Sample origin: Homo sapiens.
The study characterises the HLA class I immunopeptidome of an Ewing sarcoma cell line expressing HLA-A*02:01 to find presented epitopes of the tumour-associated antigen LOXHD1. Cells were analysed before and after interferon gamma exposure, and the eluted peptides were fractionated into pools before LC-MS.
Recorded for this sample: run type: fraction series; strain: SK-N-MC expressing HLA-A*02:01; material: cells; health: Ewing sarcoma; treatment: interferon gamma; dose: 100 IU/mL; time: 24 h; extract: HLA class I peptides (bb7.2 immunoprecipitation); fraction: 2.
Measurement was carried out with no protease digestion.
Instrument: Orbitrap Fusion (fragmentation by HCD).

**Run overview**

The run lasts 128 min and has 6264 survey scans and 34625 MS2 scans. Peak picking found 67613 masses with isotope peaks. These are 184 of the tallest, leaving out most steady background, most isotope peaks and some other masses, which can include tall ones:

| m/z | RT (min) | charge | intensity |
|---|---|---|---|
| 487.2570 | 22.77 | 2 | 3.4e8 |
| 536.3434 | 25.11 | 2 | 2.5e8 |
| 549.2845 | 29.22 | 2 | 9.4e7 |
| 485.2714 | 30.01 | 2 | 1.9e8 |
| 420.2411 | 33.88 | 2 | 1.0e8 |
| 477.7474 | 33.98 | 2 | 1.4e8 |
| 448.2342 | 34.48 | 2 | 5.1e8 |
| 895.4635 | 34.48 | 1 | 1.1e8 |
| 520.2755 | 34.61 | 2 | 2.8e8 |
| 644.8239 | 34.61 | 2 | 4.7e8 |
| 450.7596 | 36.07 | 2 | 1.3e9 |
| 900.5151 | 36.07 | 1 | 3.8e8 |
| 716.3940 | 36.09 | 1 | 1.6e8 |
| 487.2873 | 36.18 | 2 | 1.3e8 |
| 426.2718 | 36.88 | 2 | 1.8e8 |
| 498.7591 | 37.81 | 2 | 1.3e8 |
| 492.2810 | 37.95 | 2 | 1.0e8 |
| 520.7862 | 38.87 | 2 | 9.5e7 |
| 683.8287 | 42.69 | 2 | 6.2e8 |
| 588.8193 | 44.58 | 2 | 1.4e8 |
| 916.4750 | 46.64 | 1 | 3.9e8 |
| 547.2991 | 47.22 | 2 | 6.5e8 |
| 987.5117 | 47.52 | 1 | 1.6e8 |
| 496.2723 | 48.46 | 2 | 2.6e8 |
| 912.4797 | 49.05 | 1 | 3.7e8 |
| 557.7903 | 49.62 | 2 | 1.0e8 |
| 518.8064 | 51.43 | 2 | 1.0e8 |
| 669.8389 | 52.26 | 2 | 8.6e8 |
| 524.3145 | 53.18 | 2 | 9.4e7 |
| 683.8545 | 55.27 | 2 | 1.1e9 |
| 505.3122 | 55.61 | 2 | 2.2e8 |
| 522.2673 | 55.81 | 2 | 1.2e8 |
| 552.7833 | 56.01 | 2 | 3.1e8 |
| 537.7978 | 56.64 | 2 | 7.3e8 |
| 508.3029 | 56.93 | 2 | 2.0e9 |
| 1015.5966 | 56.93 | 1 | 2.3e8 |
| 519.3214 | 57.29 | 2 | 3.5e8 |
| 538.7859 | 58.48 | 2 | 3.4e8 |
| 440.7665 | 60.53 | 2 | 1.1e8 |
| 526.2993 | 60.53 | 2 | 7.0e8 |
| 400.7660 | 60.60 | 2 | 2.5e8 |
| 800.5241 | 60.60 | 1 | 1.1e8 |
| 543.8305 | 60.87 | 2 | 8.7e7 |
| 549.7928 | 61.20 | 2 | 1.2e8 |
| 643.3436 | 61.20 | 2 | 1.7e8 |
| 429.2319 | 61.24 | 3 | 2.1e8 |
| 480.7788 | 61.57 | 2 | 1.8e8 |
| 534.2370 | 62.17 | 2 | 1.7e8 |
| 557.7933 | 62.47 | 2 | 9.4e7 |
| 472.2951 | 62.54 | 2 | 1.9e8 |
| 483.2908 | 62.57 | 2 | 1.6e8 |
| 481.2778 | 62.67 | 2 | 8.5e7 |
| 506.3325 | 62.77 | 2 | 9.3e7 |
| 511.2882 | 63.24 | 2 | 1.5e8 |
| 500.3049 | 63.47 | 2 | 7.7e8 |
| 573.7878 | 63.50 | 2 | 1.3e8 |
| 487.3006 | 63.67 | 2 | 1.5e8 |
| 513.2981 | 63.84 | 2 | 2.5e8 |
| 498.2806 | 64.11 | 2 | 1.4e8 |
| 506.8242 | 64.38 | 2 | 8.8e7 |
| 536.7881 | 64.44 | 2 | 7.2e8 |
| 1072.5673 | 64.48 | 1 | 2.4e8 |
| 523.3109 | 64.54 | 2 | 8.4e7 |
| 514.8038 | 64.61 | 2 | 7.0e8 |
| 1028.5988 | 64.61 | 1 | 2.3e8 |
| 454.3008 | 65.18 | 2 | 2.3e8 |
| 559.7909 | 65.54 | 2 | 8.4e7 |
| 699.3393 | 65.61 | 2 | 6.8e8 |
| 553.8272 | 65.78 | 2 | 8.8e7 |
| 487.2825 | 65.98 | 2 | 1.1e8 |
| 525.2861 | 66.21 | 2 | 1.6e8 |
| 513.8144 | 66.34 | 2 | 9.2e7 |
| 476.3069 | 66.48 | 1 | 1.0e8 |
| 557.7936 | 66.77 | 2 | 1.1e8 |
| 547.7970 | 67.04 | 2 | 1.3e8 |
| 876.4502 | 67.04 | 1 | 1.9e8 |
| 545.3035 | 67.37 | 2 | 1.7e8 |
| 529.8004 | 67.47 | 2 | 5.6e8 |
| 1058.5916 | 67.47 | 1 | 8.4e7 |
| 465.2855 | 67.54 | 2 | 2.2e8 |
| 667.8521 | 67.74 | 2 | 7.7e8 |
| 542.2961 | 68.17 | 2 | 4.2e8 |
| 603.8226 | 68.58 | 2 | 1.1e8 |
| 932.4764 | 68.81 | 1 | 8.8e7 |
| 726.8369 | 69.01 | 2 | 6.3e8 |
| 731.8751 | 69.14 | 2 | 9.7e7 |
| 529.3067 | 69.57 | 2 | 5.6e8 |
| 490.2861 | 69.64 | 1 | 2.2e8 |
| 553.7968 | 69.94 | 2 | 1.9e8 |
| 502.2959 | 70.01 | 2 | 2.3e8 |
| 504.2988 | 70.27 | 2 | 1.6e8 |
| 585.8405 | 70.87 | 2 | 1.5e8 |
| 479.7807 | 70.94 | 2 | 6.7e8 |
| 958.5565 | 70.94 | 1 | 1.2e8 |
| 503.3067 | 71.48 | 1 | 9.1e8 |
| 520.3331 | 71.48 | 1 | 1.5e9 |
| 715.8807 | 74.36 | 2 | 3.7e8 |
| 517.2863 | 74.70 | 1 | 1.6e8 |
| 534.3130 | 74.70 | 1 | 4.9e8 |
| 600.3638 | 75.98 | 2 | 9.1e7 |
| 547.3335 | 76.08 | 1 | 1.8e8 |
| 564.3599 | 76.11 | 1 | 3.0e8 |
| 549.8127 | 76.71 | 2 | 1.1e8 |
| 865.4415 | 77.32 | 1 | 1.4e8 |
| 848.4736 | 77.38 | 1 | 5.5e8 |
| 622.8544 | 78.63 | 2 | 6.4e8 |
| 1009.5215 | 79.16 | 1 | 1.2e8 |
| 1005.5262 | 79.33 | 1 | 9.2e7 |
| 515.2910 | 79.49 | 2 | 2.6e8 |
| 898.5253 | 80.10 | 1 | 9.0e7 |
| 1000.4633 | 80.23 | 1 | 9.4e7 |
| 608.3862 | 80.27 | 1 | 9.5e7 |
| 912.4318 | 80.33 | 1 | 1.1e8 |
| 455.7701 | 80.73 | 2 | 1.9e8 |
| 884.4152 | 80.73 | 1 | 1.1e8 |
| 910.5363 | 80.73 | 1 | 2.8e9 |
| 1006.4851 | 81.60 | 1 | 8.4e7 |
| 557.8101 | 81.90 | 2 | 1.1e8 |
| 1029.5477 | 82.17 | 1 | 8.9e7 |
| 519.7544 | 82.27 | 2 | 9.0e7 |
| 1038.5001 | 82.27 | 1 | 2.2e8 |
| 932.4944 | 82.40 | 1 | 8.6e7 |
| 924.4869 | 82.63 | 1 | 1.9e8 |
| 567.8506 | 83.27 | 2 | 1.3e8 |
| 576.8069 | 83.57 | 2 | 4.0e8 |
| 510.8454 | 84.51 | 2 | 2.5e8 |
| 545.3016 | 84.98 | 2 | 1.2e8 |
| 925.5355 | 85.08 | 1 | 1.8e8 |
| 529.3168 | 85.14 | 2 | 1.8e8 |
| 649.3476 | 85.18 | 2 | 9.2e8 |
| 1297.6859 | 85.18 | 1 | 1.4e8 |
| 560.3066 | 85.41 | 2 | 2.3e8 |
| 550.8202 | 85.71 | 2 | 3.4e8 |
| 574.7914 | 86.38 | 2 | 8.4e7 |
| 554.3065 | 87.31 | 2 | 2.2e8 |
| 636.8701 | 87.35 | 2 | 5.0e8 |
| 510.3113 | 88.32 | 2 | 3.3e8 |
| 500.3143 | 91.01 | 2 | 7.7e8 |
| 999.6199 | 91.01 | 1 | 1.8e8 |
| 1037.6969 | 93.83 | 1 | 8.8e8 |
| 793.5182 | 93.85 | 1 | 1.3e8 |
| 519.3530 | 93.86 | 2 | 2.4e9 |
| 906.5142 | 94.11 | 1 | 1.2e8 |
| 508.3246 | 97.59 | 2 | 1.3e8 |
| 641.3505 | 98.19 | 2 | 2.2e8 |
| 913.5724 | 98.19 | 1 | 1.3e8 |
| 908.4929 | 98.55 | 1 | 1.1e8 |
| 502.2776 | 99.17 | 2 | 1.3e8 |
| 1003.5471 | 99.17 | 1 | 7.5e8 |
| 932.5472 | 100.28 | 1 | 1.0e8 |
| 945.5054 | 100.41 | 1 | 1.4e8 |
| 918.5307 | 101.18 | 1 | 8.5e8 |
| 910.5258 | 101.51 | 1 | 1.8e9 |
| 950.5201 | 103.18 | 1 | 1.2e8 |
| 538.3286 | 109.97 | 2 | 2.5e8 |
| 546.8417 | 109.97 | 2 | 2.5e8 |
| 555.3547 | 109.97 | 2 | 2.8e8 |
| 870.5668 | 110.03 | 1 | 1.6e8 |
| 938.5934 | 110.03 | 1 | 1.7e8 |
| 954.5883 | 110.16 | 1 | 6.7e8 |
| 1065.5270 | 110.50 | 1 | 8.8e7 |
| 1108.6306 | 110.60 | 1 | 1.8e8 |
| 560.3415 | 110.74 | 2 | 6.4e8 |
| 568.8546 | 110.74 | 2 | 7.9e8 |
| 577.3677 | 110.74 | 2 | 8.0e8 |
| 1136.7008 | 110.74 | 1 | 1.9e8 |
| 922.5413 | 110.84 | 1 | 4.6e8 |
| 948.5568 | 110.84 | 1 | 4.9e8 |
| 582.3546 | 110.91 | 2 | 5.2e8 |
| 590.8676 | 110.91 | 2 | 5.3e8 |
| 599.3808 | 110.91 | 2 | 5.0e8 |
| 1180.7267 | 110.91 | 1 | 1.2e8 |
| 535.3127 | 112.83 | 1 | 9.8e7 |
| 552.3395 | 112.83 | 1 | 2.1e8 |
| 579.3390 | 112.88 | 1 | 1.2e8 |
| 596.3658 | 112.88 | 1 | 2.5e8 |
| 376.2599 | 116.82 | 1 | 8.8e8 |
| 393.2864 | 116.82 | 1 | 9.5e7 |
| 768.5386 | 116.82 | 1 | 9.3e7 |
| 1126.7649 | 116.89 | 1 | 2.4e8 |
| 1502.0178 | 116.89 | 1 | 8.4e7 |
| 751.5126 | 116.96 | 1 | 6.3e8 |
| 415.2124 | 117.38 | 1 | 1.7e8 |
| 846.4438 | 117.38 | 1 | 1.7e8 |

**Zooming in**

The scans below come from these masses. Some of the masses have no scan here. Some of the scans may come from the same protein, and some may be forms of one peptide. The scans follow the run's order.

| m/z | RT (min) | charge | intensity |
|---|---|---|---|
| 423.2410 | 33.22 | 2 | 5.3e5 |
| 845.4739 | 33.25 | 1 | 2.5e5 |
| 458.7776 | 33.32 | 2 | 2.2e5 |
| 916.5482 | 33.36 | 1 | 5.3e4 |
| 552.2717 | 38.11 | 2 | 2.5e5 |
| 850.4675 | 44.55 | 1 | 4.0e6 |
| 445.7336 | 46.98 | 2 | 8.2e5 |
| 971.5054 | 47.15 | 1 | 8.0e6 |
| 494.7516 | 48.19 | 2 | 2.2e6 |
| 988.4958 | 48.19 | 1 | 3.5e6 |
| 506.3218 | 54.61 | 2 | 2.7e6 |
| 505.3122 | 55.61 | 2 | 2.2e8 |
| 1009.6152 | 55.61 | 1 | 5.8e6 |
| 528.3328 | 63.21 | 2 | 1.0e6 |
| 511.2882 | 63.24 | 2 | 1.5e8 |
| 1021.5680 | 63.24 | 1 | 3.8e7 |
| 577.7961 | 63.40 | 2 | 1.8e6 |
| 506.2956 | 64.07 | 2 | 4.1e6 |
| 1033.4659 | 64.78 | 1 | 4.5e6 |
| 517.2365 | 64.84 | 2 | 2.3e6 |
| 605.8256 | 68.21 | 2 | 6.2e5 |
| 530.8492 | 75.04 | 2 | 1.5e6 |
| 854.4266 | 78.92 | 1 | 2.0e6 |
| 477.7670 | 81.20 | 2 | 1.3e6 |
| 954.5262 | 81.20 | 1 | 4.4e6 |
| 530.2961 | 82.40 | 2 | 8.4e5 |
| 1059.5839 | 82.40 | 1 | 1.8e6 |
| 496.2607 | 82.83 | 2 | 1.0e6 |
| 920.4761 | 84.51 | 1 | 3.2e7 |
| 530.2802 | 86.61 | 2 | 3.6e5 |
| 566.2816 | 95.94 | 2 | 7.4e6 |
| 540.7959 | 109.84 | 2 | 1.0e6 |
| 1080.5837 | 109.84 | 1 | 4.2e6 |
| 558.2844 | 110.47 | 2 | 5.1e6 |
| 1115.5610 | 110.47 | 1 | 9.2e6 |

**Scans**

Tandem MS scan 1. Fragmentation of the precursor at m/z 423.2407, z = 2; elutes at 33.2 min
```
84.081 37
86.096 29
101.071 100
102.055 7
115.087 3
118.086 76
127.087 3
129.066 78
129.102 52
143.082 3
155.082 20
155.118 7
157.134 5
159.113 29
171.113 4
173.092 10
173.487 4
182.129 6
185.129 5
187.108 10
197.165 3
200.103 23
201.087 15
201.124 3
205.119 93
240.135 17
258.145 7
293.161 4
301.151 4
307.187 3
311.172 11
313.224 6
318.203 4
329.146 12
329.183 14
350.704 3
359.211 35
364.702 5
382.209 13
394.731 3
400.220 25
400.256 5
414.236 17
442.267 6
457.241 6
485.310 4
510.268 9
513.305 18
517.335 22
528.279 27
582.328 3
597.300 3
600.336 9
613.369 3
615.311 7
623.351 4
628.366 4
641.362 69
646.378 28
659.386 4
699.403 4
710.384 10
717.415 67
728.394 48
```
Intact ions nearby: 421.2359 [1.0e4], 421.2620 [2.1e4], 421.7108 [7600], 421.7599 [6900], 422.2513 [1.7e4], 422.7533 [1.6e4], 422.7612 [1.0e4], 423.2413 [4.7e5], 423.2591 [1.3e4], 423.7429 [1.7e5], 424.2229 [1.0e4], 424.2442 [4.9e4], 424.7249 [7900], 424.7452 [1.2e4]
Match: GAAEKAISV (prob. 0.99)
Source protein: Insulin-like growth factor 2 mRNA-binding protein 1 (IGF2BP1, Q9NZI8)
Annotated peaks:
84.081	imm. K-NH3
86.096	imm. L/I
101.071	a2
102.055	imm. E
115.087	internal AA-CO
118.086	y1
129.066	b2
143.082	internal AA
157.134	internal AI-CO
173.092	internal AE-CO
185.129	internal AI
187.108	y2-H2O
200.103	b3
201.087	internal AE
201.124	internal IS
205.119	y2
240.135	internal EK-H2O
258.145	internal EK
301.151	a4
311.172	internal AEK-H2O
313.224	internal KAI
318.203	y3
329.146	b4
329.183	internal AEK
359.211	y7 2+
364.702	b8 2+
394.731	y8 2+
400.220	internal AAEK
400.256	internal KAIS
414.236	p-H2O 2+
442.267	internal EKAI
457.241	b5
510.268	b6-H2O
517.335	y5
528.279	b6
613.369	a7
623.351	b7-H2O
628.366	y6-H2O
641.362	b7
646.378	y6
699.403	y7-H2O
710.384	b8-H2O
717.415	y7
728.394	b8

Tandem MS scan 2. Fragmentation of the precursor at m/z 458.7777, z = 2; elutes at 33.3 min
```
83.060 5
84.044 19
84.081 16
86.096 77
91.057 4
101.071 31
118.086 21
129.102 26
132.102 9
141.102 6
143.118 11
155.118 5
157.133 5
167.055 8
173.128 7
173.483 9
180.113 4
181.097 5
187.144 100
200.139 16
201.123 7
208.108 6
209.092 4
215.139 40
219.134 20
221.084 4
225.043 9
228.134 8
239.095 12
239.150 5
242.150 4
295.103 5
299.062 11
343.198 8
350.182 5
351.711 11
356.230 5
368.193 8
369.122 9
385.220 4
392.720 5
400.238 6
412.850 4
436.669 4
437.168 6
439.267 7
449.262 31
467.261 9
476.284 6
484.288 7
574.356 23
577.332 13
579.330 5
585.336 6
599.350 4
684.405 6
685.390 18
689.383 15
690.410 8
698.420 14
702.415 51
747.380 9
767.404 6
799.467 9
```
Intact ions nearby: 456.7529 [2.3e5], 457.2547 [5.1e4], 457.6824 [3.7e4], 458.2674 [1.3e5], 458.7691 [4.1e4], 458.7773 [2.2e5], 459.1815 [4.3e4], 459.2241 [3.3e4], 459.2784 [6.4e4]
Match: TLQGKAVTV (prob. 0.99)
Source protein: Glycogen debranching enzyme (AGL, P35573)
Annotated peaks:
84.044	imm. Q-NH3
84.081	imm. K-NH3
86.096	imm. L/I
101.071	imm. Q
118.086	y1
187.144	a2
200.139	internal KA
201.123	y2-H2O
215.139	b2
219.134	y2
242.150	internal LQ
343.198	b3
351.711	y7 2+
356.230	internal GKAV
385.220	internal QGKA
400.238	b8 2+
574.356	y6
599.350	b6
684.405	y7-H2O
685.390	y7-NH3
698.420	b7
702.415	y7
799.467	b8

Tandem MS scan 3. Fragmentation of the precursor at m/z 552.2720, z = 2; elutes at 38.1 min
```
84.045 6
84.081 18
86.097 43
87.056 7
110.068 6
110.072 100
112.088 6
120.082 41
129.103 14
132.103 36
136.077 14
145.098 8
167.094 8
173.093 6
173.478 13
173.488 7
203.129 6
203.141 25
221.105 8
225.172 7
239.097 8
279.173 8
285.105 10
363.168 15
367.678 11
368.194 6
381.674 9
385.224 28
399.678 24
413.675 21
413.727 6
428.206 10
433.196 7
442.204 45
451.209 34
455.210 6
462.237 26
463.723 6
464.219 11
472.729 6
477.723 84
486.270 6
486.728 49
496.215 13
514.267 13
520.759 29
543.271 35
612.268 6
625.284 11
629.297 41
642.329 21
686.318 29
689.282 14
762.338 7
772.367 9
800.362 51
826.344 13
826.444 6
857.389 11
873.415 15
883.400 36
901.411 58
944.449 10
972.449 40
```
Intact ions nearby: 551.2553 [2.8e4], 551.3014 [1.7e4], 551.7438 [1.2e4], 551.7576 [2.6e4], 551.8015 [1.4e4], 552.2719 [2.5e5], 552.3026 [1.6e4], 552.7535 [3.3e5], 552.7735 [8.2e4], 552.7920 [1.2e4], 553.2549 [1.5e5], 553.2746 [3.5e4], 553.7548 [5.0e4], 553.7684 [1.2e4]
Match: RLDEDGNTAL (prob. 0.99)
Source protein: Transient receptor potential cation channel subfamily A member 1 (TRPA1, O75762)
Annotated peaks:
84.045	imm. E-H2O
86.097	imm. L/I
87.056	imm. N
112.088	imm. R-NH3
132.103	y1
145.098	internal TA-CO
173.093	internal TA
203.141	y2
368.194	b3-NH3
385.224	b3
442.204	b8-H2O 2+
451.209	b8 2+
477.723	b9-H2O 2+
486.270	a4
486.728	b9 2+
514.267	b4
543.271	p-H2O 2+
612.268	b5-NH3
629.297	b5
686.318	b6
772.367	a7
800.362	b7
873.415	a8
883.400	b8-H2O
901.411	b8
944.449	a9
972.449	b9

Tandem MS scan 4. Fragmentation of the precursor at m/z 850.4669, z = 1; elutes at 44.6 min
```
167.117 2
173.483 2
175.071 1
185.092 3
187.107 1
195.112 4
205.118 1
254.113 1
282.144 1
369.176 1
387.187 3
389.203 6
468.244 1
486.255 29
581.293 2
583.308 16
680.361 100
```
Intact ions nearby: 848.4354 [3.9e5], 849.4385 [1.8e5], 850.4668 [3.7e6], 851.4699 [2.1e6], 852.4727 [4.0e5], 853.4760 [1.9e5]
Match: AVPPPPSSV (prob. 0.99)
Source protein: Insulin-like growth factor 2 mRNA-binding protein 1 (IGF2BP1, Q9NZI8)
Annotated peaks:
167.117	internal PP-CO
175.071	internal SS
185.092	internal PS
187.107	y2-H2O
195.112	internal PP
205.118	y2
282.144	internal PPS
369.176	internal PPSS
389.203	y4
468.244	y5-H2O
486.255	y5
583.308	y6
680.361	y7

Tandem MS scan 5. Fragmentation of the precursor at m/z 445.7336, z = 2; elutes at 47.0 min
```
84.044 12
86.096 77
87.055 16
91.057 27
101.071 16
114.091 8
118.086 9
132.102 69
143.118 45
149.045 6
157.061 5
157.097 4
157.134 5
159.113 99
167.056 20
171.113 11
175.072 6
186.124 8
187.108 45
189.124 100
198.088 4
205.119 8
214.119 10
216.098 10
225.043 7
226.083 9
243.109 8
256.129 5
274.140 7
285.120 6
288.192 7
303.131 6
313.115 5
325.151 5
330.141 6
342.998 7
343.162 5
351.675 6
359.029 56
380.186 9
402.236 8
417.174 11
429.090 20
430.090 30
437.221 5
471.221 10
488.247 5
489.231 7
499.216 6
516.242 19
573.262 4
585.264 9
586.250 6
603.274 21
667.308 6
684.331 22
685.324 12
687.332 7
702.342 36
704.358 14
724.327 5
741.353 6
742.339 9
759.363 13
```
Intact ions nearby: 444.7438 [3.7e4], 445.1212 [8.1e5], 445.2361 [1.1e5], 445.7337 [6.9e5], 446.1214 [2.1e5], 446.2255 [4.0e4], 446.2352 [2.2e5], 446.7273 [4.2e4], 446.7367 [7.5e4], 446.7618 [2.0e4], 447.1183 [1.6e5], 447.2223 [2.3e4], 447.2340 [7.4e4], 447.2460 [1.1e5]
Match: SVSSQNVGL (prob. 0.99)
Source protein: Importin-5 (IPO5, O00410)
Annotated peaks:
84.044	imm. Q-NH3
86.096	imm. L/I
87.055	imm. N
101.071	imm. Q
114.091	y1-H2O
132.102	y1
157.061	internal SS-H2O
157.097	internal VG
159.113	a2
171.113	y2-H2O
175.072	internal SS
186.124	internal NV-CO
187.108	b2
189.124	y2
198.088	internal SQ-H2O
214.119	internal NV
216.098	internal SQ
243.109	internal QN
256.129	b3-H2O
274.140	b3
285.120	internal SSQ-H2O
288.192	y3
303.131	internal SSQ
330.141	internal SQN
343.162	b4-H2O
402.236	y4
417.174	internal SSQN
437.221	p-NH3 2+
471.221	b5-H2O
489.231	b5
585.264	b6-H2O
586.250	b6-NH3
603.274	b6
684.331	b7-H2O
687.332	y7-NH3
702.342	b7
704.358	y7
741.353	b8-H2O
742.339	b8-NH3
759.363	b8

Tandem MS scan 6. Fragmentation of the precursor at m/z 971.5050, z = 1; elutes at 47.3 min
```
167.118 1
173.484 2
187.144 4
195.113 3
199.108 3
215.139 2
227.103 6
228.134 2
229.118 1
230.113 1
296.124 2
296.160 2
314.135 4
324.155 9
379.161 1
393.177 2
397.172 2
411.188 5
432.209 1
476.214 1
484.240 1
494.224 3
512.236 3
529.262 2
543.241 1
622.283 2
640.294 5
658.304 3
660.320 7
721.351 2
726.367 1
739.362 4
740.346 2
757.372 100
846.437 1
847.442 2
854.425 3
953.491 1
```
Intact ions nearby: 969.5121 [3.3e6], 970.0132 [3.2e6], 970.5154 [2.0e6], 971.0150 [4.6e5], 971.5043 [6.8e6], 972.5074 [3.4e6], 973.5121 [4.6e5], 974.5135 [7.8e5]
Match: TLPPESTQV (prob. 0.99)
Source protein: Deoxyhypusine synthase (DHPS, P49366)
Annotated peaks:
167.118	internal PP-CO
187.144	a2
195.113	internal PP
199.108	internal PE-CO
215.139	b2
227.103	internal PE
228.134	y2-H2O
230.113	internal TQ
296.124	internal PES-H2O
314.135	internal PES
324.155	internal PPE
411.188	internal PPES
512.236	internal PPEST
543.241	internal PESTQ
640.294	internal PPESTQ
660.320	y6
726.367	b7
739.362	y7-H2O
740.346	y7-NH3
757.372	y7
854.425	b8
953.491	p-H2O

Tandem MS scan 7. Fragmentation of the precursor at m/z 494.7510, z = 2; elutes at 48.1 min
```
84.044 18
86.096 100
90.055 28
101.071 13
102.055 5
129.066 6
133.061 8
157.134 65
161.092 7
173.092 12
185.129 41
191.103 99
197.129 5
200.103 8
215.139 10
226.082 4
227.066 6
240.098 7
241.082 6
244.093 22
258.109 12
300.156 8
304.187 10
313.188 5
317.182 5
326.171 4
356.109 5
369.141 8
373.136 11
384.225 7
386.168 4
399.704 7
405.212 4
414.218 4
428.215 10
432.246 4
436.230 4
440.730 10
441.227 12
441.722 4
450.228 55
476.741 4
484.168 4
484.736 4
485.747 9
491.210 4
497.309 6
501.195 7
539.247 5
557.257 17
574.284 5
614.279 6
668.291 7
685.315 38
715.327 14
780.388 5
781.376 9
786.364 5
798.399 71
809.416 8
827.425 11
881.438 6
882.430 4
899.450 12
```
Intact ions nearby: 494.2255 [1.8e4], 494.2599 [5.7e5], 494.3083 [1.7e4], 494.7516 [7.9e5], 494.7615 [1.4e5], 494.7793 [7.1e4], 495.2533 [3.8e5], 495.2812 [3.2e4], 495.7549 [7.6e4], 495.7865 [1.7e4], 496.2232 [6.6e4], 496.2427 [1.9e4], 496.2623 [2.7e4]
Match: ALDQEQITA (prob. 0.99)
Source protein: Protein PRRC2C (PRRC2C, Q9Y520)
Annotated peaks:
84.044	imm. E-H2O
86.096	imm. L/I
90.055	y1
101.071	imm. Q
102.055	imm. E
157.134	a2
173.092	y2-H2O
185.129	b2
191.103	y2
197.129	internal IT-H2O
215.139	internal IT
240.098	internal QE-H2O
244.093	internal DQ
258.109	internal QE
300.156	b3
304.187	y3
373.136	internal DQE
386.168	internal QEQ
428.215	b4
432.246	y4
485.747	p-H2O 2+
501.195	internal DQEQ
539.247	b5-H2O
557.257	b5
668.291	b6-NH3
685.315	b6
780.388	b7-H2O
781.376	b7-NH3
786.364	y7-H2O
798.399	b7
881.438	b8-H2O
899.450	b8
Another precursor seems to contribute: ALAQIENSAA, charge 2, m/z 494.26; its peaks: y2 161.092, b4 384.225, y5 491.210, b5 497.309, b8 827.425

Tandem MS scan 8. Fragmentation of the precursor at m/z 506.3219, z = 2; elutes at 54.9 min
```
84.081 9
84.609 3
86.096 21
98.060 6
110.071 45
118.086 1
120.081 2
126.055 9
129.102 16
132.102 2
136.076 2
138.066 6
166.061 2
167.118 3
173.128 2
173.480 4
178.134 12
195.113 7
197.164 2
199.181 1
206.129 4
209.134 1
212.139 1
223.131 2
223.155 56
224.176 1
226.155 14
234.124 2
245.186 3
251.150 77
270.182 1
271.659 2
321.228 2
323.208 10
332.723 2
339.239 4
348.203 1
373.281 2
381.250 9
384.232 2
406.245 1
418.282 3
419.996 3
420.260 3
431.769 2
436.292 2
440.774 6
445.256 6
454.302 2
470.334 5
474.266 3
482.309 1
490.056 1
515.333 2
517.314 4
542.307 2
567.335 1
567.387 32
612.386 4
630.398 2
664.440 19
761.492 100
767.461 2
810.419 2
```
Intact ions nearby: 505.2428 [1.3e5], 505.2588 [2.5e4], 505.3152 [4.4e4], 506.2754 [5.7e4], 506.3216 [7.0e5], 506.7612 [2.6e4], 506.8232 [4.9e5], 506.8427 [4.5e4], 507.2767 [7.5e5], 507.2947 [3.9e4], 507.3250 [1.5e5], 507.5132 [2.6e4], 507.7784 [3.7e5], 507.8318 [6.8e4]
Match: HLPPPPKLL (prob. 0.99)
Source protein: Protein PRRC2C (PRRC2C, Q9Y520)
Annotated peaks:
84.081	imm. K-NH3
86.096	imm. L/I
110.071	imm. H
132.102	y1
167.118	internal PP-CO
195.113	internal PP
223.131	b4 2+
223.155	a2
226.155	internal PK
245.186	y2
251.150	b2
271.659	b5 2+
323.208	internal PPK
332.723	y6 2+
339.239	internal PKL
348.203	b3
373.281	y3
381.250	y7 2+
384.232	b7 2+
420.260	internal PPPK
431.769	b8-H2O 2+
436.292	internal PPKL
440.774	b8 2+
445.256	b4
470.334	y4
517.314	internal PPPPK
542.307	b5
567.387	y5
630.398	internal PPPPKL
664.440	y6
761.492	y7
767.461	b7

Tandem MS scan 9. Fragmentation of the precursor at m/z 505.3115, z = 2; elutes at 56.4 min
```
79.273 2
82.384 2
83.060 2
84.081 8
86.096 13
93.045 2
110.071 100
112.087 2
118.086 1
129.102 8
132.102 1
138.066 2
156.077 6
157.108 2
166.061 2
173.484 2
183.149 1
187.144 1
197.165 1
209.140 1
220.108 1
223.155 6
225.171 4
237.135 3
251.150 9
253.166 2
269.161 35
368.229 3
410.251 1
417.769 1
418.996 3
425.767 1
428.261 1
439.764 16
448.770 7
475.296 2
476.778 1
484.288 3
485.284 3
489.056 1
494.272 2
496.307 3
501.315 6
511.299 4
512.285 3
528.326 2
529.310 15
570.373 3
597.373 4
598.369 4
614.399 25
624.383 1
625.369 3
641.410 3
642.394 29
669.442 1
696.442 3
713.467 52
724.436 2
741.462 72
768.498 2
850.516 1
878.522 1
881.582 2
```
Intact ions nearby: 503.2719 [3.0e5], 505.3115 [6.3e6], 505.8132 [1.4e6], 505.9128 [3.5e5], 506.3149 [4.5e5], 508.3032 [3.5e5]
Match: RLASTLVHL (prob. 0.99)
Source protein: Clathrin heavy chain 1 (CLTC, Q00610) (or a close relative)
Annotated peaks:
86.096	imm. L/I
110.071	imm. H
112.087	imm. R-NH3
132.102	y1
209.140	internal VH-CO
237.135	internal VH
251.150	y2-H2O
253.166	b2-NH3
269.161	y2
368.229	y3
410.251	b4-H2O
428.261	b4
439.764	b8 2+
496.307	p-H2O 2+
501.315	a5
511.299	b5-H2O
512.285	b5-NH3
529.310	b5
614.399	a6
624.383	b6-H2O
625.369	b6-NH3
642.394	b6
713.467	a7
724.436	b7-NH3
741.462	b7
878.522	b8

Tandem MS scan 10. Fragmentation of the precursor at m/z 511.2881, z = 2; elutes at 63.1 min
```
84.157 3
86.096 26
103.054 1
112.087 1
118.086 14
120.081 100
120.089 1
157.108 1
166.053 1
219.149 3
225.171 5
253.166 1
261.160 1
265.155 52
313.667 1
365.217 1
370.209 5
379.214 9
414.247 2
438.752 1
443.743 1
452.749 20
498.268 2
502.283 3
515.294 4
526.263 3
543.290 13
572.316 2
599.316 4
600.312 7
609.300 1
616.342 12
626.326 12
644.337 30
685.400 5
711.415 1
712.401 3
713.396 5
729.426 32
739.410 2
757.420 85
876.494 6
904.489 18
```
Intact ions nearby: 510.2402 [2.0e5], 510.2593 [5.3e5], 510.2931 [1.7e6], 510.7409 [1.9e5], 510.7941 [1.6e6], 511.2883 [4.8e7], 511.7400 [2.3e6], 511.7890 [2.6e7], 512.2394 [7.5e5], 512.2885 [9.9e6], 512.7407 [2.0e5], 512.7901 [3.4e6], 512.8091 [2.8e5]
Match: RISGETIFV (prob. 0.90); alternatively RISADTIFV (prob. 0.05)
The fragments do not clearly separate these candidates.
Source protein: Clathrin heavy chain 1 (CLTC, Q00610)
Annotated peaks for the first candidate:
86.096	imm. L/I
112.087	imm. R-NH3
118.086	y1
120.081	imm. F
253.166	b2-NH3
261.160	internal IF
265.155	y2
313.667	b6-H2O 2+
370.209	b7-H2O 2+
379.214	b7 2+
414.247	b4
443.743	b8-H2O 2+
452.749	b8 2+
502.283	p-H2O 2+
515.294	a5
526.263	b5-NH3
543.290	b5
616.342	a6
626.326	b6-H2O
644.337	b6
729.426	a7
739.410	b7-H2O
757.420	b7
876.494	a8
904.489	b8

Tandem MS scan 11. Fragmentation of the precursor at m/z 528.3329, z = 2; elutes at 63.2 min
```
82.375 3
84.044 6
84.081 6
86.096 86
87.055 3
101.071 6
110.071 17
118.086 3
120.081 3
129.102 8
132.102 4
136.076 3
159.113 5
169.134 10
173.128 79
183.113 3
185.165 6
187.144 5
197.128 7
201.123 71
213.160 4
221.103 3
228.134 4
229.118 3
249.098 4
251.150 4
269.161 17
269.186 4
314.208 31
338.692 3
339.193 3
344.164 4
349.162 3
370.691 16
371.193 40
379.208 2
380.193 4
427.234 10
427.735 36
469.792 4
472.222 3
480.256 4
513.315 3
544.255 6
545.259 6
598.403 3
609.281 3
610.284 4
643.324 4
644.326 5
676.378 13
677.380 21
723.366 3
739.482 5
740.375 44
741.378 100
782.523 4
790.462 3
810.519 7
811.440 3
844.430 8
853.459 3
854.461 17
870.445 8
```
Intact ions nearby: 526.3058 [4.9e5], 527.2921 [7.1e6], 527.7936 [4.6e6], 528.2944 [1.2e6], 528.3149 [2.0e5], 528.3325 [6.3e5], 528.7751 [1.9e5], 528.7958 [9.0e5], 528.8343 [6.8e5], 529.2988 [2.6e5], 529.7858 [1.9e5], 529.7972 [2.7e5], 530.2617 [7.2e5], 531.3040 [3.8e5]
Match: KIRDILAQV (prob. 0.90)
Source protein: Insulin-like growth factor 2 mRNA-binding protein 1 (IGF2BP1, Q9NZI8)
Annotated peaks:
84.044	imm. Q-NH3
84.081	imm. K-NH3
86.096	imm. L/I
101.071	imm. Q
118.086	y1
228.134	y2-H2O
229.118	y2-NH3
469.792	b8 2+
513.315	b4
739.482	b6
782.523	a7
810.519	b7
Another precursor seems to contribute: SLLPVM[Oxidation]QHL, charge 2, m/z 527.29; its peaks: y1 132.102, b2 201.123, y2 269.161, b3 314.208, y4 544.255, y5 643.324, y6 740.375, y7 853.459

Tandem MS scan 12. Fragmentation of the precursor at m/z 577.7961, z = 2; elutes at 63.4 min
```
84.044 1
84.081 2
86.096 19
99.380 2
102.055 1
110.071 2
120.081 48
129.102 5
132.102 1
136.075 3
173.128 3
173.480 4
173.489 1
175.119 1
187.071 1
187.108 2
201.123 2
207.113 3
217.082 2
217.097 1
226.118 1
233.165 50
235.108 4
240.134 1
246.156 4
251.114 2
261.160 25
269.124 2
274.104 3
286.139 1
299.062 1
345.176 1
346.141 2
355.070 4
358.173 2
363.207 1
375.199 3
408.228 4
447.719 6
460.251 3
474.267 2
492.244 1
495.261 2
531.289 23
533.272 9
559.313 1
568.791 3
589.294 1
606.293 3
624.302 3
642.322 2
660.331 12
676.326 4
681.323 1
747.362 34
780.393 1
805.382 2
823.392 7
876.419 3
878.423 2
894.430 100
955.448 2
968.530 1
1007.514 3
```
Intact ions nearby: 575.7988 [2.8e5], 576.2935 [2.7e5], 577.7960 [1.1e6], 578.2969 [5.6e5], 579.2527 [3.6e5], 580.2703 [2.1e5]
Match: FIFSEGVERA (prob. 0.99)
Source protein: Zinc transporter 7 (SLC30A7, Q8NEW0)
Annotated peaks:
84.044	imm. E-H2O
86.096	imm. L/I
102.055	imm. E
120.081	imm. F
187.071	internal EG
207.113	internal FS-CO
217.082	internal SE
217.097	internal FS-H2O
233.165	a2
235.108	internal FS
246.156	y2
261.160	b2
274.104	internal SEG
286.139	internal EGV
358.173	y3-NH3
375.199	y3
408.228	b3
447.719	y8 2+
474.267	y4
495.261	b4
531.289	y5
533.272	b9 2+
568.791	p-H2O 2+
606.293	b5-H2O
624.302	b5
642.322	y6-H2O
660.331	y6
681.323	b6
747.362	y7
780.393	b7
876.419	y8-H2O
894.430	y8
1007.514	y9

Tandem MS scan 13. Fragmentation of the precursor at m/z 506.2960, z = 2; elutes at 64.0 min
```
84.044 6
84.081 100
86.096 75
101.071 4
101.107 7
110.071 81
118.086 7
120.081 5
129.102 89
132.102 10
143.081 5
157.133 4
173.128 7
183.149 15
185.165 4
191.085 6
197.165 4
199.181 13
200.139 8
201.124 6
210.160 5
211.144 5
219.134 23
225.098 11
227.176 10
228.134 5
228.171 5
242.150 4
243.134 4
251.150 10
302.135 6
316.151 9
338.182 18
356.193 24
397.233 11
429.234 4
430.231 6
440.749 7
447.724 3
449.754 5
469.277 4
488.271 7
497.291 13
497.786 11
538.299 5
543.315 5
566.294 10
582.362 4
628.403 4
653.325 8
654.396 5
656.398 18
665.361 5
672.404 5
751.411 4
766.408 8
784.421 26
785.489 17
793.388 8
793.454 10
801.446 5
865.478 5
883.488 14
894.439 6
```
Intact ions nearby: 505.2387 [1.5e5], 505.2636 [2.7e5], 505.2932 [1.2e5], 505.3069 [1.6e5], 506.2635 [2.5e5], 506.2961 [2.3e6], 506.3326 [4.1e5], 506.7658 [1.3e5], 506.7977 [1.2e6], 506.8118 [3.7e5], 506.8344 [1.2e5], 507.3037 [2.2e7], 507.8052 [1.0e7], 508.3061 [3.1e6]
Match: KVSDILHSI (prob. 0.60); alternatively KVSDILHSL (prob. 0.40)
Mass alone cannot separate the I and L versions.
Source protein: Importin-5 (IPO5, O00410) (or a close relative)
Annotated peaks for the first candidate:
84.081	imm. K-NH3
86.096	imm. L/I
101.107	a1
110.071	imm. H
132.102	y1
199.181	internal IL-CO
201.124	y2-H2O
210.160	b2-H2O
211.144	b2-NH3
219.134	y2
225.098	internal HS
227.176	internal IL
228.171	b2
251.150	internal LH
302.135	internal VSD
316.151	internal SDI
338.182	y3-H2O
356.193	y3
397.233	b7 2+
429.234	internal SDIL
430.231	b4
440.749	b8 2+
469.277	y4
497.291	p-H2O 2+
497.786	p-NH3 2+
543.315	b5
582.362	y5
628.403	a6
656.398	b6
766.408	y7-H2O
784.421	y7
793.454	b7
865.478	y8-H2O
883.488	y8

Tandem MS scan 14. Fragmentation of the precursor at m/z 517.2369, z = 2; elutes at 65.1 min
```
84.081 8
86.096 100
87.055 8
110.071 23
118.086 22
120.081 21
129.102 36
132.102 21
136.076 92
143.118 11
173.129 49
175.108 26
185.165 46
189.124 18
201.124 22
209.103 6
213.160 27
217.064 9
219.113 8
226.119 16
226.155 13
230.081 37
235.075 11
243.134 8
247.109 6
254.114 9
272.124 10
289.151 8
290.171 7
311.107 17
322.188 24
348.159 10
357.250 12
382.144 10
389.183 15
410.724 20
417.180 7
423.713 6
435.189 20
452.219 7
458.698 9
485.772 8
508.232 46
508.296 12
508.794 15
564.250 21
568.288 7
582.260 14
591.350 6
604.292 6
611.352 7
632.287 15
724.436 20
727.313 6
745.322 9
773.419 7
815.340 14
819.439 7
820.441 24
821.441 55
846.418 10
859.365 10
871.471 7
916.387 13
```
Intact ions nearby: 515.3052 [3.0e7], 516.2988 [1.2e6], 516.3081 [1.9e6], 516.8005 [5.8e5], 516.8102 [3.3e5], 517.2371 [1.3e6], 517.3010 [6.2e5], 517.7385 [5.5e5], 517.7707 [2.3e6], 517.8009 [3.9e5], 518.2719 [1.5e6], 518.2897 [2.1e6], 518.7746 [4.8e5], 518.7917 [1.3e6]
Match: TVM[Oxidation]SFYNGV (prob. 0.99)
Source protein: Histone-lysine N-methyltransferase SETD7 (SETD7, Q8WTS6)
Annotated peaks:
87.055	imm. N
118.086	y1
120.081	imm. F
136.076	imm. Y
173.129	a2
175.108	y2
201.124	b2
272.124	y3-NH3
289.151	y3
348.159	b3
382.144	internal M[Oxidation]SF
417.180	b4-H2O
435.189	b4
452.219	y4
508.232	p-H2O 2+
564.250	b5-H2O
582.260	b5
727.313	b6-H2O
745.322	b6
815.340	y7-H2O
859.365	b7
916.387	b8
Another precursor seems to contribute: YM[Oxidation]IAHITGL, charge 2, m/z 517.77; its peaks: y1 132.102, y2 189.124, y3 290.171, b2 311.107, y6 611.352, b5 632.287, y7 724.436, b7 846.418, y8 871.471

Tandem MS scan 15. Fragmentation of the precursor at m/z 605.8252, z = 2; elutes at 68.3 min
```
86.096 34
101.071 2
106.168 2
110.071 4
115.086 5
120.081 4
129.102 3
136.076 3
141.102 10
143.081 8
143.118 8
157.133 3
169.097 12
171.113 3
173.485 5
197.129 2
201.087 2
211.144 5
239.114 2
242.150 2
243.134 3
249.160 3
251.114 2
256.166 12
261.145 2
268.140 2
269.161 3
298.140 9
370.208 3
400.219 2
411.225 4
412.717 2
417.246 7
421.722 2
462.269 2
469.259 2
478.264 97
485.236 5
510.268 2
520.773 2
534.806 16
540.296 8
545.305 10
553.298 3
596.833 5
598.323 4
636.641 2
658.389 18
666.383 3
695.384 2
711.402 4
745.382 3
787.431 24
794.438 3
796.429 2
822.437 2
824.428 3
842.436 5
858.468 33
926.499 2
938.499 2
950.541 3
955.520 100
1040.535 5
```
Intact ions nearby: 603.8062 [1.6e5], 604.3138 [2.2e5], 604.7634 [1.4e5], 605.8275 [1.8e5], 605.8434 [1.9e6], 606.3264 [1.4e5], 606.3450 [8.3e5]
Match: GLGGSQLIDTHL (prob. 0.99)
Source protein: Protein PRRC2C (PRRC2C, Q9Y520)
Annotated peaks:
86.096	imm. L/I
101.071	imm. Q
110.071	imm. H
143.118	a2
171.113	b2
269.161	y2
370.208	y3
411.225	y7-H2O 2+
485.236	y4
520.773	y10 2+
598.323	y5
711.402	y6
822.437	y7-NH3
926.499	y8
1040.535	y10
Another precursor seems to contribute: AALPAELQREL, charge 2, m/z 605.84; its peaks: b2 143.081, b3 256.166, y2 261.145, y3 417.246, y4 545.305, b6 553.298, y5 658.389, b7 666.383, y6 787.431, b8 794.438, y7 858.468, b9 950.541, y8 955.520

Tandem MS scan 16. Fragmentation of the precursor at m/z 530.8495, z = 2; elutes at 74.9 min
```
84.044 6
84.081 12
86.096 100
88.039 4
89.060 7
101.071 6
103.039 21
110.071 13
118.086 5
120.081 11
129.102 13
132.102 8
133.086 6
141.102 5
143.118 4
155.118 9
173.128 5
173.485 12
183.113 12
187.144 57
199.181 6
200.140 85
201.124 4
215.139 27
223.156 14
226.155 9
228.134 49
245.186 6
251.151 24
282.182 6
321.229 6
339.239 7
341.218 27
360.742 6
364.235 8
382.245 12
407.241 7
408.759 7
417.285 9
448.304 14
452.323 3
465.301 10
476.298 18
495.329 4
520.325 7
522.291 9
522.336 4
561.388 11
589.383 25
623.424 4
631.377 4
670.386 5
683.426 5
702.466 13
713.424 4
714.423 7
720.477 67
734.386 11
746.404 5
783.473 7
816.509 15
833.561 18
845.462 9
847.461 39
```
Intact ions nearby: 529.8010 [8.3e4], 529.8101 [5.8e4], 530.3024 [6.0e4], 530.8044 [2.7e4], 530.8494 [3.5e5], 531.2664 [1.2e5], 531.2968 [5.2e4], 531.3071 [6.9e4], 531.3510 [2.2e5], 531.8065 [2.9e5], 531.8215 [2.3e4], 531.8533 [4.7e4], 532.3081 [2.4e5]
Match: NLLPKLHII (prob. 0.99)
Source protein: Chloride intracellular channel protein 6 (CLIC6, Q96NY7)
Annotated peaks:
84.081	imm. K-NH3
86.096	imm. L/I
110.071	imm. H
132.102	y1
200.140	a2
223.156	internal LH-CO
226.155	internal PK
228.134	b2
245.186	y2
251.151	internal LH
339.239	internal LPK
341.218	b3
360.742	y6 2+
364.235	y3-H2O
382.245	y3
408.759	b7 2+
417.285	y7 2+
452.323	internal LLPK
465.301	b8 2+
476.298	internal PKLH
495.329	y4
522.336	p-NH3 2+
589.383	internal PKLHI
623.424	y5
720.477	y6
816.509	b7
833.561	y7

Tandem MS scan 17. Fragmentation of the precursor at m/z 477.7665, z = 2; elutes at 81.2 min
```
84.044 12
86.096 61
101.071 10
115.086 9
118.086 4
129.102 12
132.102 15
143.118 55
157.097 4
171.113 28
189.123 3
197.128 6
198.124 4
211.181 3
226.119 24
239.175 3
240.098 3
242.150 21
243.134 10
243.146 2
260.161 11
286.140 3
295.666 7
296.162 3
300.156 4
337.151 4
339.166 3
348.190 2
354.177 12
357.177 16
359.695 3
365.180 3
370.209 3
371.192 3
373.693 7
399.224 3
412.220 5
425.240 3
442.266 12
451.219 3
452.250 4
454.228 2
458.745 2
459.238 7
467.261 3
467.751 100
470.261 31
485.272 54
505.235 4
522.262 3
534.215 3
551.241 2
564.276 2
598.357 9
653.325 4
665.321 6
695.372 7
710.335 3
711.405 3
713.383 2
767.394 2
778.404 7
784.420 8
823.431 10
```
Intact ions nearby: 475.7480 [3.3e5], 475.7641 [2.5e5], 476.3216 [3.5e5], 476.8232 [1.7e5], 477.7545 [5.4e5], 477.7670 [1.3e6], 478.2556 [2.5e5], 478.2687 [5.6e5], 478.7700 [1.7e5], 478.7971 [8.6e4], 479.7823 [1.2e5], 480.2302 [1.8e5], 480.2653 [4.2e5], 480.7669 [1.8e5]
Match: GLADLPQQL (prob. 0.99)
Source protein: Glutamate-rich WD repeat-containing protein 1 (GRWD1, Q9BQ67)
Annotated peaks:
84.044	imm. Q-NH3
86.096	imm. L/I
101.071	imm. Q
132.102	y1
143.118	a2
171.113	b2
198.124	internal PQ-CO
226.119	internal PQ
242.150	b3
243.134	y2-NH3
260.161	y2
300.156	internal LAD
339.166	b4-H2O
354.177	internal PQQ
357.177	b4
370.209	y3-H2O
371.192	y3-NH3
442.266	a5
452.250	b5-H2O
454.228	internal DLPQ
467.261	y4-H2O
470.261	b5
485.272	y4
598.357	y5
695.372	b7
713.383	y6
767.394	y7-NH3
784.420	y7
823.431	b8

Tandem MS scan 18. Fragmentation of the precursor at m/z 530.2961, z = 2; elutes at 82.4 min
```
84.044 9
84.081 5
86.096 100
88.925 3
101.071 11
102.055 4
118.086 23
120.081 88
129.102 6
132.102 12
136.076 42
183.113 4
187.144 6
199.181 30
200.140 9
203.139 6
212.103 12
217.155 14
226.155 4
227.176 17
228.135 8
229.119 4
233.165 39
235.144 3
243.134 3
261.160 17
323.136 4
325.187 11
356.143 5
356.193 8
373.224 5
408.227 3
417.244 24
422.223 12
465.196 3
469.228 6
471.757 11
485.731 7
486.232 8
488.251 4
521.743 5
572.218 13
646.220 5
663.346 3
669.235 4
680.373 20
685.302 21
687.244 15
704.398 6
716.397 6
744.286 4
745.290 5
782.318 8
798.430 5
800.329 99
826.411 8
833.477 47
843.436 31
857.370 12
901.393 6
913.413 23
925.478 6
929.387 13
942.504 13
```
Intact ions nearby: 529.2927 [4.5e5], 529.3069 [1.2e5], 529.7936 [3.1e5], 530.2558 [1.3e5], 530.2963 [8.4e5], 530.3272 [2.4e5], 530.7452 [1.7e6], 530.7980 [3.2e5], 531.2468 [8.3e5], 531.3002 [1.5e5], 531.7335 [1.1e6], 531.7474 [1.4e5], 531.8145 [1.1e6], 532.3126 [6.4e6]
Match: NLQPNLYVV (prob. 0.99)
Source protein: Glycogen debranching enzyme (AGL, P35573)
Annotated peaks:
84.044	imm. Q-NH3
86.096	imm. L/I
101.071	imm. Q
118.086	y1
136.076	imm. Y
200.140	a2
217.155	y2
228.135	b2
325.187	internal PNL
356.193	b3
488.251	internal PNLY
663.346	b6-NH3
680.373	b6
704.398	y6
826.411	b7-NH3
843.436	b7
925.478	b8-NH3
942.504	b8

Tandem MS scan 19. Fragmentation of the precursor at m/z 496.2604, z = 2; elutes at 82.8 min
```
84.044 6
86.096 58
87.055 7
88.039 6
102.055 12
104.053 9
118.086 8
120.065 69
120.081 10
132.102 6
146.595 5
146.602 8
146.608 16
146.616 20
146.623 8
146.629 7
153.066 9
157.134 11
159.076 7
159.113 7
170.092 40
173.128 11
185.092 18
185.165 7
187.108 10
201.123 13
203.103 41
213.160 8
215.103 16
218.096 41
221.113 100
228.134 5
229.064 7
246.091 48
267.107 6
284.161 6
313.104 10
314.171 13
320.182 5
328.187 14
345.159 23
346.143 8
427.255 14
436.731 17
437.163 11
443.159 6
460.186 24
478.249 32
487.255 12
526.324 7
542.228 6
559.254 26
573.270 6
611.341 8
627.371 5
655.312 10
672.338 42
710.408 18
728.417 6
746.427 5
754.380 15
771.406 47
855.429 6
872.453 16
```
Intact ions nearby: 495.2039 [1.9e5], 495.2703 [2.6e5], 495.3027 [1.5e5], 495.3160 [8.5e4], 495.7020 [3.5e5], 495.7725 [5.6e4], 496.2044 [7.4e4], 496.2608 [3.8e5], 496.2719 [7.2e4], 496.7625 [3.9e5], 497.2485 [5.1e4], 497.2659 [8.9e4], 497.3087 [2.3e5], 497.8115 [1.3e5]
Match: NMVDVLVTT (prob. 0.99)
Source protein: Deoxyhypusine synthase (DHPS, P49366)
Annotated peaks:
86.096	imm. L/I
87.055	a1
88.039	imm. D
102.055	y1-H2O
104.053	imm. M
120.065	y1
173.128	internal VT-CO
185.165	internal VL-CO
187.108	internal VD-CO
201.123	internal VT
203.103	y2-H2O
213.160	internal VL
215.103	internal VD
218.096	a2
221.113	y2
229.064	b2-NH3
246.091	b2
314.171	internal VDV
320.182	y3
328.187	internal DVL
345.159	b3
346.143	internal MVD
427.255	internal VDVL
443.159	b4-NH3
460.186	b4
487.255	p-H2O 2+
542.228	b5-NH3
559.254	b5
655.312	b6-NH3
672.338	b6
728.417	y7-H2O
746.427	y7
754.380	b7-NH3
771.406	b7
855.429	b8-NH3
872.453	b8

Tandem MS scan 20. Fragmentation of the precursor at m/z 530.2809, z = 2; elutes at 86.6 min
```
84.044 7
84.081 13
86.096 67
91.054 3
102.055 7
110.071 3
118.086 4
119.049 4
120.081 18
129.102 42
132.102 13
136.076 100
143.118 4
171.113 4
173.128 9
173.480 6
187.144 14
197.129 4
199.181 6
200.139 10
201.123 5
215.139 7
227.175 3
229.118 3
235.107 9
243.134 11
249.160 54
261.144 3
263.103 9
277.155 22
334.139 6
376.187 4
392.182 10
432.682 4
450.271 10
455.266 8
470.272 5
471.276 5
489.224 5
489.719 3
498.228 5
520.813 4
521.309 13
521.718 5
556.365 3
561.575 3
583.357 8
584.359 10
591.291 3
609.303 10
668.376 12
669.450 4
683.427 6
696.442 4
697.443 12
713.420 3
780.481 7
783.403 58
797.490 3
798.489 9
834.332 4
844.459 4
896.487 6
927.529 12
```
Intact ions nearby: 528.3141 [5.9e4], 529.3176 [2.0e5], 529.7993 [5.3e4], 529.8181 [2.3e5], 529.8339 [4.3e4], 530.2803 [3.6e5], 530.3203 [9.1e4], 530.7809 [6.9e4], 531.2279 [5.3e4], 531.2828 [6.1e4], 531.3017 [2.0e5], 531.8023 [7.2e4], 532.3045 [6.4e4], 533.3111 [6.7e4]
Match: YLDFAKFGV (prob. 0.99)
Source protein: Heparan sulfate 2-O-sulfotransferase 1 (HS2ST1, Q7LGA3)
Annotated peaks:
84.081	imm. K-NH3
86.096	imm. L/I
118.086	y1
120.081	imm. F
136.076	imm. Y
200.139	internal AK
201.123	internal LD-CO
229.118	internal LD
235.107	internal DF-CO
249.160	a2
263.103	internal DF
277.155	b2
334.139	internal DFA
376.187	internal LDF
392.182	b3
450.271	y4
521.309	y5
668.376	y6
783.403	y7
896.487	y8
Another precursor seems to contribute: RIAELLTEL, charge 2, m/z 529.32; its peaks: y1 132.102, y2 261.144, b4 470.272, b5 583.357, b6 696.442, b7 797.490

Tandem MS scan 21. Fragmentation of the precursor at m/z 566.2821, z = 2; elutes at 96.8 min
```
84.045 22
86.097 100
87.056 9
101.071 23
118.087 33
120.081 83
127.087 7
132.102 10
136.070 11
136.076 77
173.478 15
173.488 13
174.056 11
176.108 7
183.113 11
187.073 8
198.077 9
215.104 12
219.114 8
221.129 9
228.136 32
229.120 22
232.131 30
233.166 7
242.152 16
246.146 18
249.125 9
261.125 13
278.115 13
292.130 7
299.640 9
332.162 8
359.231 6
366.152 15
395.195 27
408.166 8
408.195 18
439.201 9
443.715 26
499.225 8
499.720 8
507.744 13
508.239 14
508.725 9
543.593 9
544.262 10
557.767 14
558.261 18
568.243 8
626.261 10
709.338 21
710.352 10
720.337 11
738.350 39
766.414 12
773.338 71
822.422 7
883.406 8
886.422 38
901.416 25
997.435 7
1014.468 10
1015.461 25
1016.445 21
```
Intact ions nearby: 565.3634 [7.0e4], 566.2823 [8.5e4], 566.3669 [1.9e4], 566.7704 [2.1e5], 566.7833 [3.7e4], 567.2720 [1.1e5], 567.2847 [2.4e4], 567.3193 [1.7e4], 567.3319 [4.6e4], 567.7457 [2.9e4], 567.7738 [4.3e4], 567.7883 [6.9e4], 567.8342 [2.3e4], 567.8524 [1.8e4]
Match: FAM[Oxidation]PYFIQV (prob. 0.99)
Source protein: Clathrin heavy chain 1 (CLTC, Q00610)
Annotated peaks:
84.045	imm. Q-NH3
86.097	imm. L/I
101.071	imm. Q
118.087	y1
120.081	imm. F
136.076	imm. Y
219.114	b2
228.136	y2-H2O
229.120	y2-NH3
242.152	internal IQ
246.146	y2
261.125	internal PY
359.231	y3
366.152	b3
408.195	internal PYF
557.767	p-NH3 2+
709.338	b6-CH4SO
766.414	y6
773.338	b6
822.422	b7-CH4SO
886.422	b7

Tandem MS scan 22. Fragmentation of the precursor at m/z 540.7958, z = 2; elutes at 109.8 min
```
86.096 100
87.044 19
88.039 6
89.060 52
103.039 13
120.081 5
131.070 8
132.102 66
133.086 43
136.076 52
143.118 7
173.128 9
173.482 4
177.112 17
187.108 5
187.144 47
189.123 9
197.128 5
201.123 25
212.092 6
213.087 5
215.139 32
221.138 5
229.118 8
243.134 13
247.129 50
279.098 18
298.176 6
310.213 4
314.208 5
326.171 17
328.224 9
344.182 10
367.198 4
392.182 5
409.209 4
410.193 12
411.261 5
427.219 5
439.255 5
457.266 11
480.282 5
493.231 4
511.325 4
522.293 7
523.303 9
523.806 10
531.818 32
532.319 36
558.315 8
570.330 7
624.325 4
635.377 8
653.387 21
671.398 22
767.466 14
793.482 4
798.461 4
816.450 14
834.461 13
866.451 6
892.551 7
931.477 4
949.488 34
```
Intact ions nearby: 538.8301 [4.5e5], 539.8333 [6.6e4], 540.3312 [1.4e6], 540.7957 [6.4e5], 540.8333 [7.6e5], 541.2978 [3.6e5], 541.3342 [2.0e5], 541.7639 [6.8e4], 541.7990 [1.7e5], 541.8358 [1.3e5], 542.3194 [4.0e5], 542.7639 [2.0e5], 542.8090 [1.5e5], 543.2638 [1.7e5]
Match: TILETLYDL (prob. 0.99)
Source protein: Glycogen debranching enzyme (AGL, P35573)
Annotated peaks:
86.096	imm. L/I
88.039	imm. D
132.102	y1
136.076	imm. Y
187.144	a2
197.128	b2-H2O
215.139	b2
229.118	y2-H2O
243.134	internal LE
247.129	y2
279.098	internal YD
310.213	b3-H2O
326.171	internal LET-H2O
328.224	b3
344.182	internal LET
392.182	y3-H2O
410.193	y3
439.255	b4-H2O
457.266	b4
493.231	internal TLYD
558.315	b5
624.325	y5
653.387	b6-H2O
671.398	b6
816.450	b7-H2O
834.461	b7
866.451	y7
931.477	b8-H2O
949.488	b8
Another precursor seems to contribute: SLLPPTALVGL, charge 2, m/z 540.84; its peaks: y2 189.123, b2 201.123, b3 314.208, b4 411.261, y8 767.466, b8 793.482, b9 892.551

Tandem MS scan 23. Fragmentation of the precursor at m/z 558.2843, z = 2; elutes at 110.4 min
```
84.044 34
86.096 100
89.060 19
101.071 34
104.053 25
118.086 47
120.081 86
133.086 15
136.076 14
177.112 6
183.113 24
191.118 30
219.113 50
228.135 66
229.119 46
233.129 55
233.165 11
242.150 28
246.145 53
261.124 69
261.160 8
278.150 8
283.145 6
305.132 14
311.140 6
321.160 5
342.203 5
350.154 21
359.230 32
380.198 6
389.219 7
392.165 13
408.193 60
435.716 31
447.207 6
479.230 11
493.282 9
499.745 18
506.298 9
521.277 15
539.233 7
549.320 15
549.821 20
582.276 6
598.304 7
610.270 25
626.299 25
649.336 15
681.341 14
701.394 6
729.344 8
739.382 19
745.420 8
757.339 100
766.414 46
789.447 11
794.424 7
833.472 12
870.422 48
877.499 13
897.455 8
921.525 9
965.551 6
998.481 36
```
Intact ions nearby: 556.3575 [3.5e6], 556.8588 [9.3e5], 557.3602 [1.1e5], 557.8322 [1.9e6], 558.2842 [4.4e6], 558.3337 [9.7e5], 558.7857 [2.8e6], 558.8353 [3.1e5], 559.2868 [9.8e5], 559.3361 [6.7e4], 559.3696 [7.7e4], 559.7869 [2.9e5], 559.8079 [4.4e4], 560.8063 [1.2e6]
Relative to scan 21, this peptide measures about 16.00 Da lighter. The peaks in common include scan 21's b2, y1, y2, y3 and y6. Moved by the same mass: scan 21's b3 to 350.154, b6 to 757.339, b7 to 870.422.
Match: FAMPYFIQV (prob. 0.99)
Source protein: Clathrin heavy chain 1 (CLTC, Q00610)
Annotated peaks:
84.044	imm. Q-NH3
86.096	imm. L/I
101.071	imm. Q
104.053	imm. M
118.086	y1
120.081	imm. F
136.076	imm. Y
191.118	a2
219.113	b2
228.135	y2-H2O
229.119	y2-NH3
233.129	internal PY-CO
233.165	internal FI-CO
242.150	internal IQ
246.145	y2
261.124	internal PY
261.160	internal FI
283.145	internal YF-CO
311.140	internal YF
342.203	y3-NH3
350.154	b3
359.230	y3
389.219	internal FIQ
392.165	internal MPY
408.193	internal PYF
447.207	b4
506.298	y4
521.277	internal PYFI
539.233	internal MPYF
582.276	a5
610.270	b5
649.336	internal PYFIQ
729.344	a6
757.339	b6
766.414	y6
870.422	b7
897.455	y7
998.481	b8

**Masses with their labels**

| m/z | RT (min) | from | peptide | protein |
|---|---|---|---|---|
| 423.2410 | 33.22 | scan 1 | GAAEKAISV | IGF2BP1 |
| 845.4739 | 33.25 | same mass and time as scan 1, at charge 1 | GAAEKAISV | IGF2BP1 |
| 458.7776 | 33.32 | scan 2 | TLQGKAVTV | AGL |
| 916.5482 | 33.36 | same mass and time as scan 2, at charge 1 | TLQGKAVTV | AGL |
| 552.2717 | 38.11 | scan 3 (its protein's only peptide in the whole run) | RLDEDGNTAL | TRPA1 (rests on one peptide) |
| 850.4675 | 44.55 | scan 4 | AVPPPPSSV | IGF2BP1 |
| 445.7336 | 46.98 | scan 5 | SVSSQNVGL | IPO5 |
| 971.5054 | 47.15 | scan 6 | TLPPESTQV | DHPS |
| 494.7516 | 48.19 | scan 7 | ALDQEQITA | PRRC2C |
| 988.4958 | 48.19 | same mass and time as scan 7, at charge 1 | ALDQEQITA | PRRC2C |
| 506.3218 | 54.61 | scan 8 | HLPPPPKLL | PRRC2C |
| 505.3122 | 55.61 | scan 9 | RLASTLVHL | CLTC (or a close relative) |
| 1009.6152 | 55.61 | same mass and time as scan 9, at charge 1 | RLASTLVHL | CLTC (or a close relative) |
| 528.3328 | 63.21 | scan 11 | KIRDILAQV | IGF2BP1 |
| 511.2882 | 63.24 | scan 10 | RISGETIFV | CLTC |
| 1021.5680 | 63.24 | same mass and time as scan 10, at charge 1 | RISGETIFV | CLTC |
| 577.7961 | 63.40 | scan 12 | FIFSEGVERA | SLC30A7 |
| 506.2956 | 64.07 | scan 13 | KVSDILHSI (I or L uncertain) | IPO5 (or a close relative) |
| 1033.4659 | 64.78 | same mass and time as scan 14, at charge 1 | TVM[Oxidation]SFYNGV | SETD7 |
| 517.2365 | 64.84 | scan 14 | TVM[Oxidation]SFYNGV | SETD7 |
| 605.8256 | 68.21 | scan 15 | GLGGSQLIDTHL | PRRC2C |
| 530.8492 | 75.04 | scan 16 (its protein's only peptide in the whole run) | NLLPKLHII | CLIC6 (rests on one peptide) |
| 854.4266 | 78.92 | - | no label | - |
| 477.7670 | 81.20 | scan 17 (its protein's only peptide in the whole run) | GLADLPQQL | GRWD1 (rests on one peptide) |
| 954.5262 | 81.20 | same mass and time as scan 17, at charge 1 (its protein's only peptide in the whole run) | GLADLPQQL | GRWD1 (rests on one peptide) |
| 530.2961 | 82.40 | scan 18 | NLQPNLYVV | AGL |
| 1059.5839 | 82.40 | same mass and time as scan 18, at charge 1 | NLQPNLYVV | AGL |
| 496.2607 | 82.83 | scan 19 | NMVDVLVTT | DHPS |
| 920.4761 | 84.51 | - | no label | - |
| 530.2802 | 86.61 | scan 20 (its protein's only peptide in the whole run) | YLDFAKFGV | HS2ST1 (rests on one peptide) |
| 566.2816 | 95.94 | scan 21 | FAM[Oxidation]PYFIQV | CLTC |
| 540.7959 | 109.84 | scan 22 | TILETLYDL | AGL |
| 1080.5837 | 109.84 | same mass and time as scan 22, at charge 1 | TILETLYDL | AGL |
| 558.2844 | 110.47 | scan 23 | FAMPYFIQV | CLTC |
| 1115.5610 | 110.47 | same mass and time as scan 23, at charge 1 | FAMPYFIQV | CLTC |

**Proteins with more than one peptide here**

- Scans 1, 4 and 11: 3 peptides of Insulin-like growth factor 2 mRNA-binding protein 1 (IGF2BP1, Q9NZI8). These scans cover residues 238-246, 382-390 and 552-560 of its 577 residues.
- Scans 2, 18 and 22: 3 peptides of Glycogen debranching enzyme (AGL, P35573). These scans cover residues 38-46, 545-553 and 1524-1532 of its 1532 residues.
- Scans 5 and 13: 2 peptides of Importin-5 (IPO5, O00410). These scans cover residues 139-147 and 841-849 of its 1097 residues. 1 of the peptides could also come from a close relative.
- Scans 6 and 19: 2 peptides of Deoxyhypusine synthase (DHPS, P49366). These scans cover residues 23-31 and 123-131 of its 369 residues.
- Scans 7, 8 and 15: 3 peptides of Protein PRRC2C (PRRC2C, Q9Y520). These scans cover residues 405-413, 837-845 and 2532-2543 of its 2896 residues.
- Scans 9, 10, 21 and 23: 3 peptides of Clathrin heavy chain 1 (CLTC, Q00610). These scans cover residues 297-305, 1226-1234 and 1594-1602 of its 1675 residues. 1 of the peptides could also come from a close relative.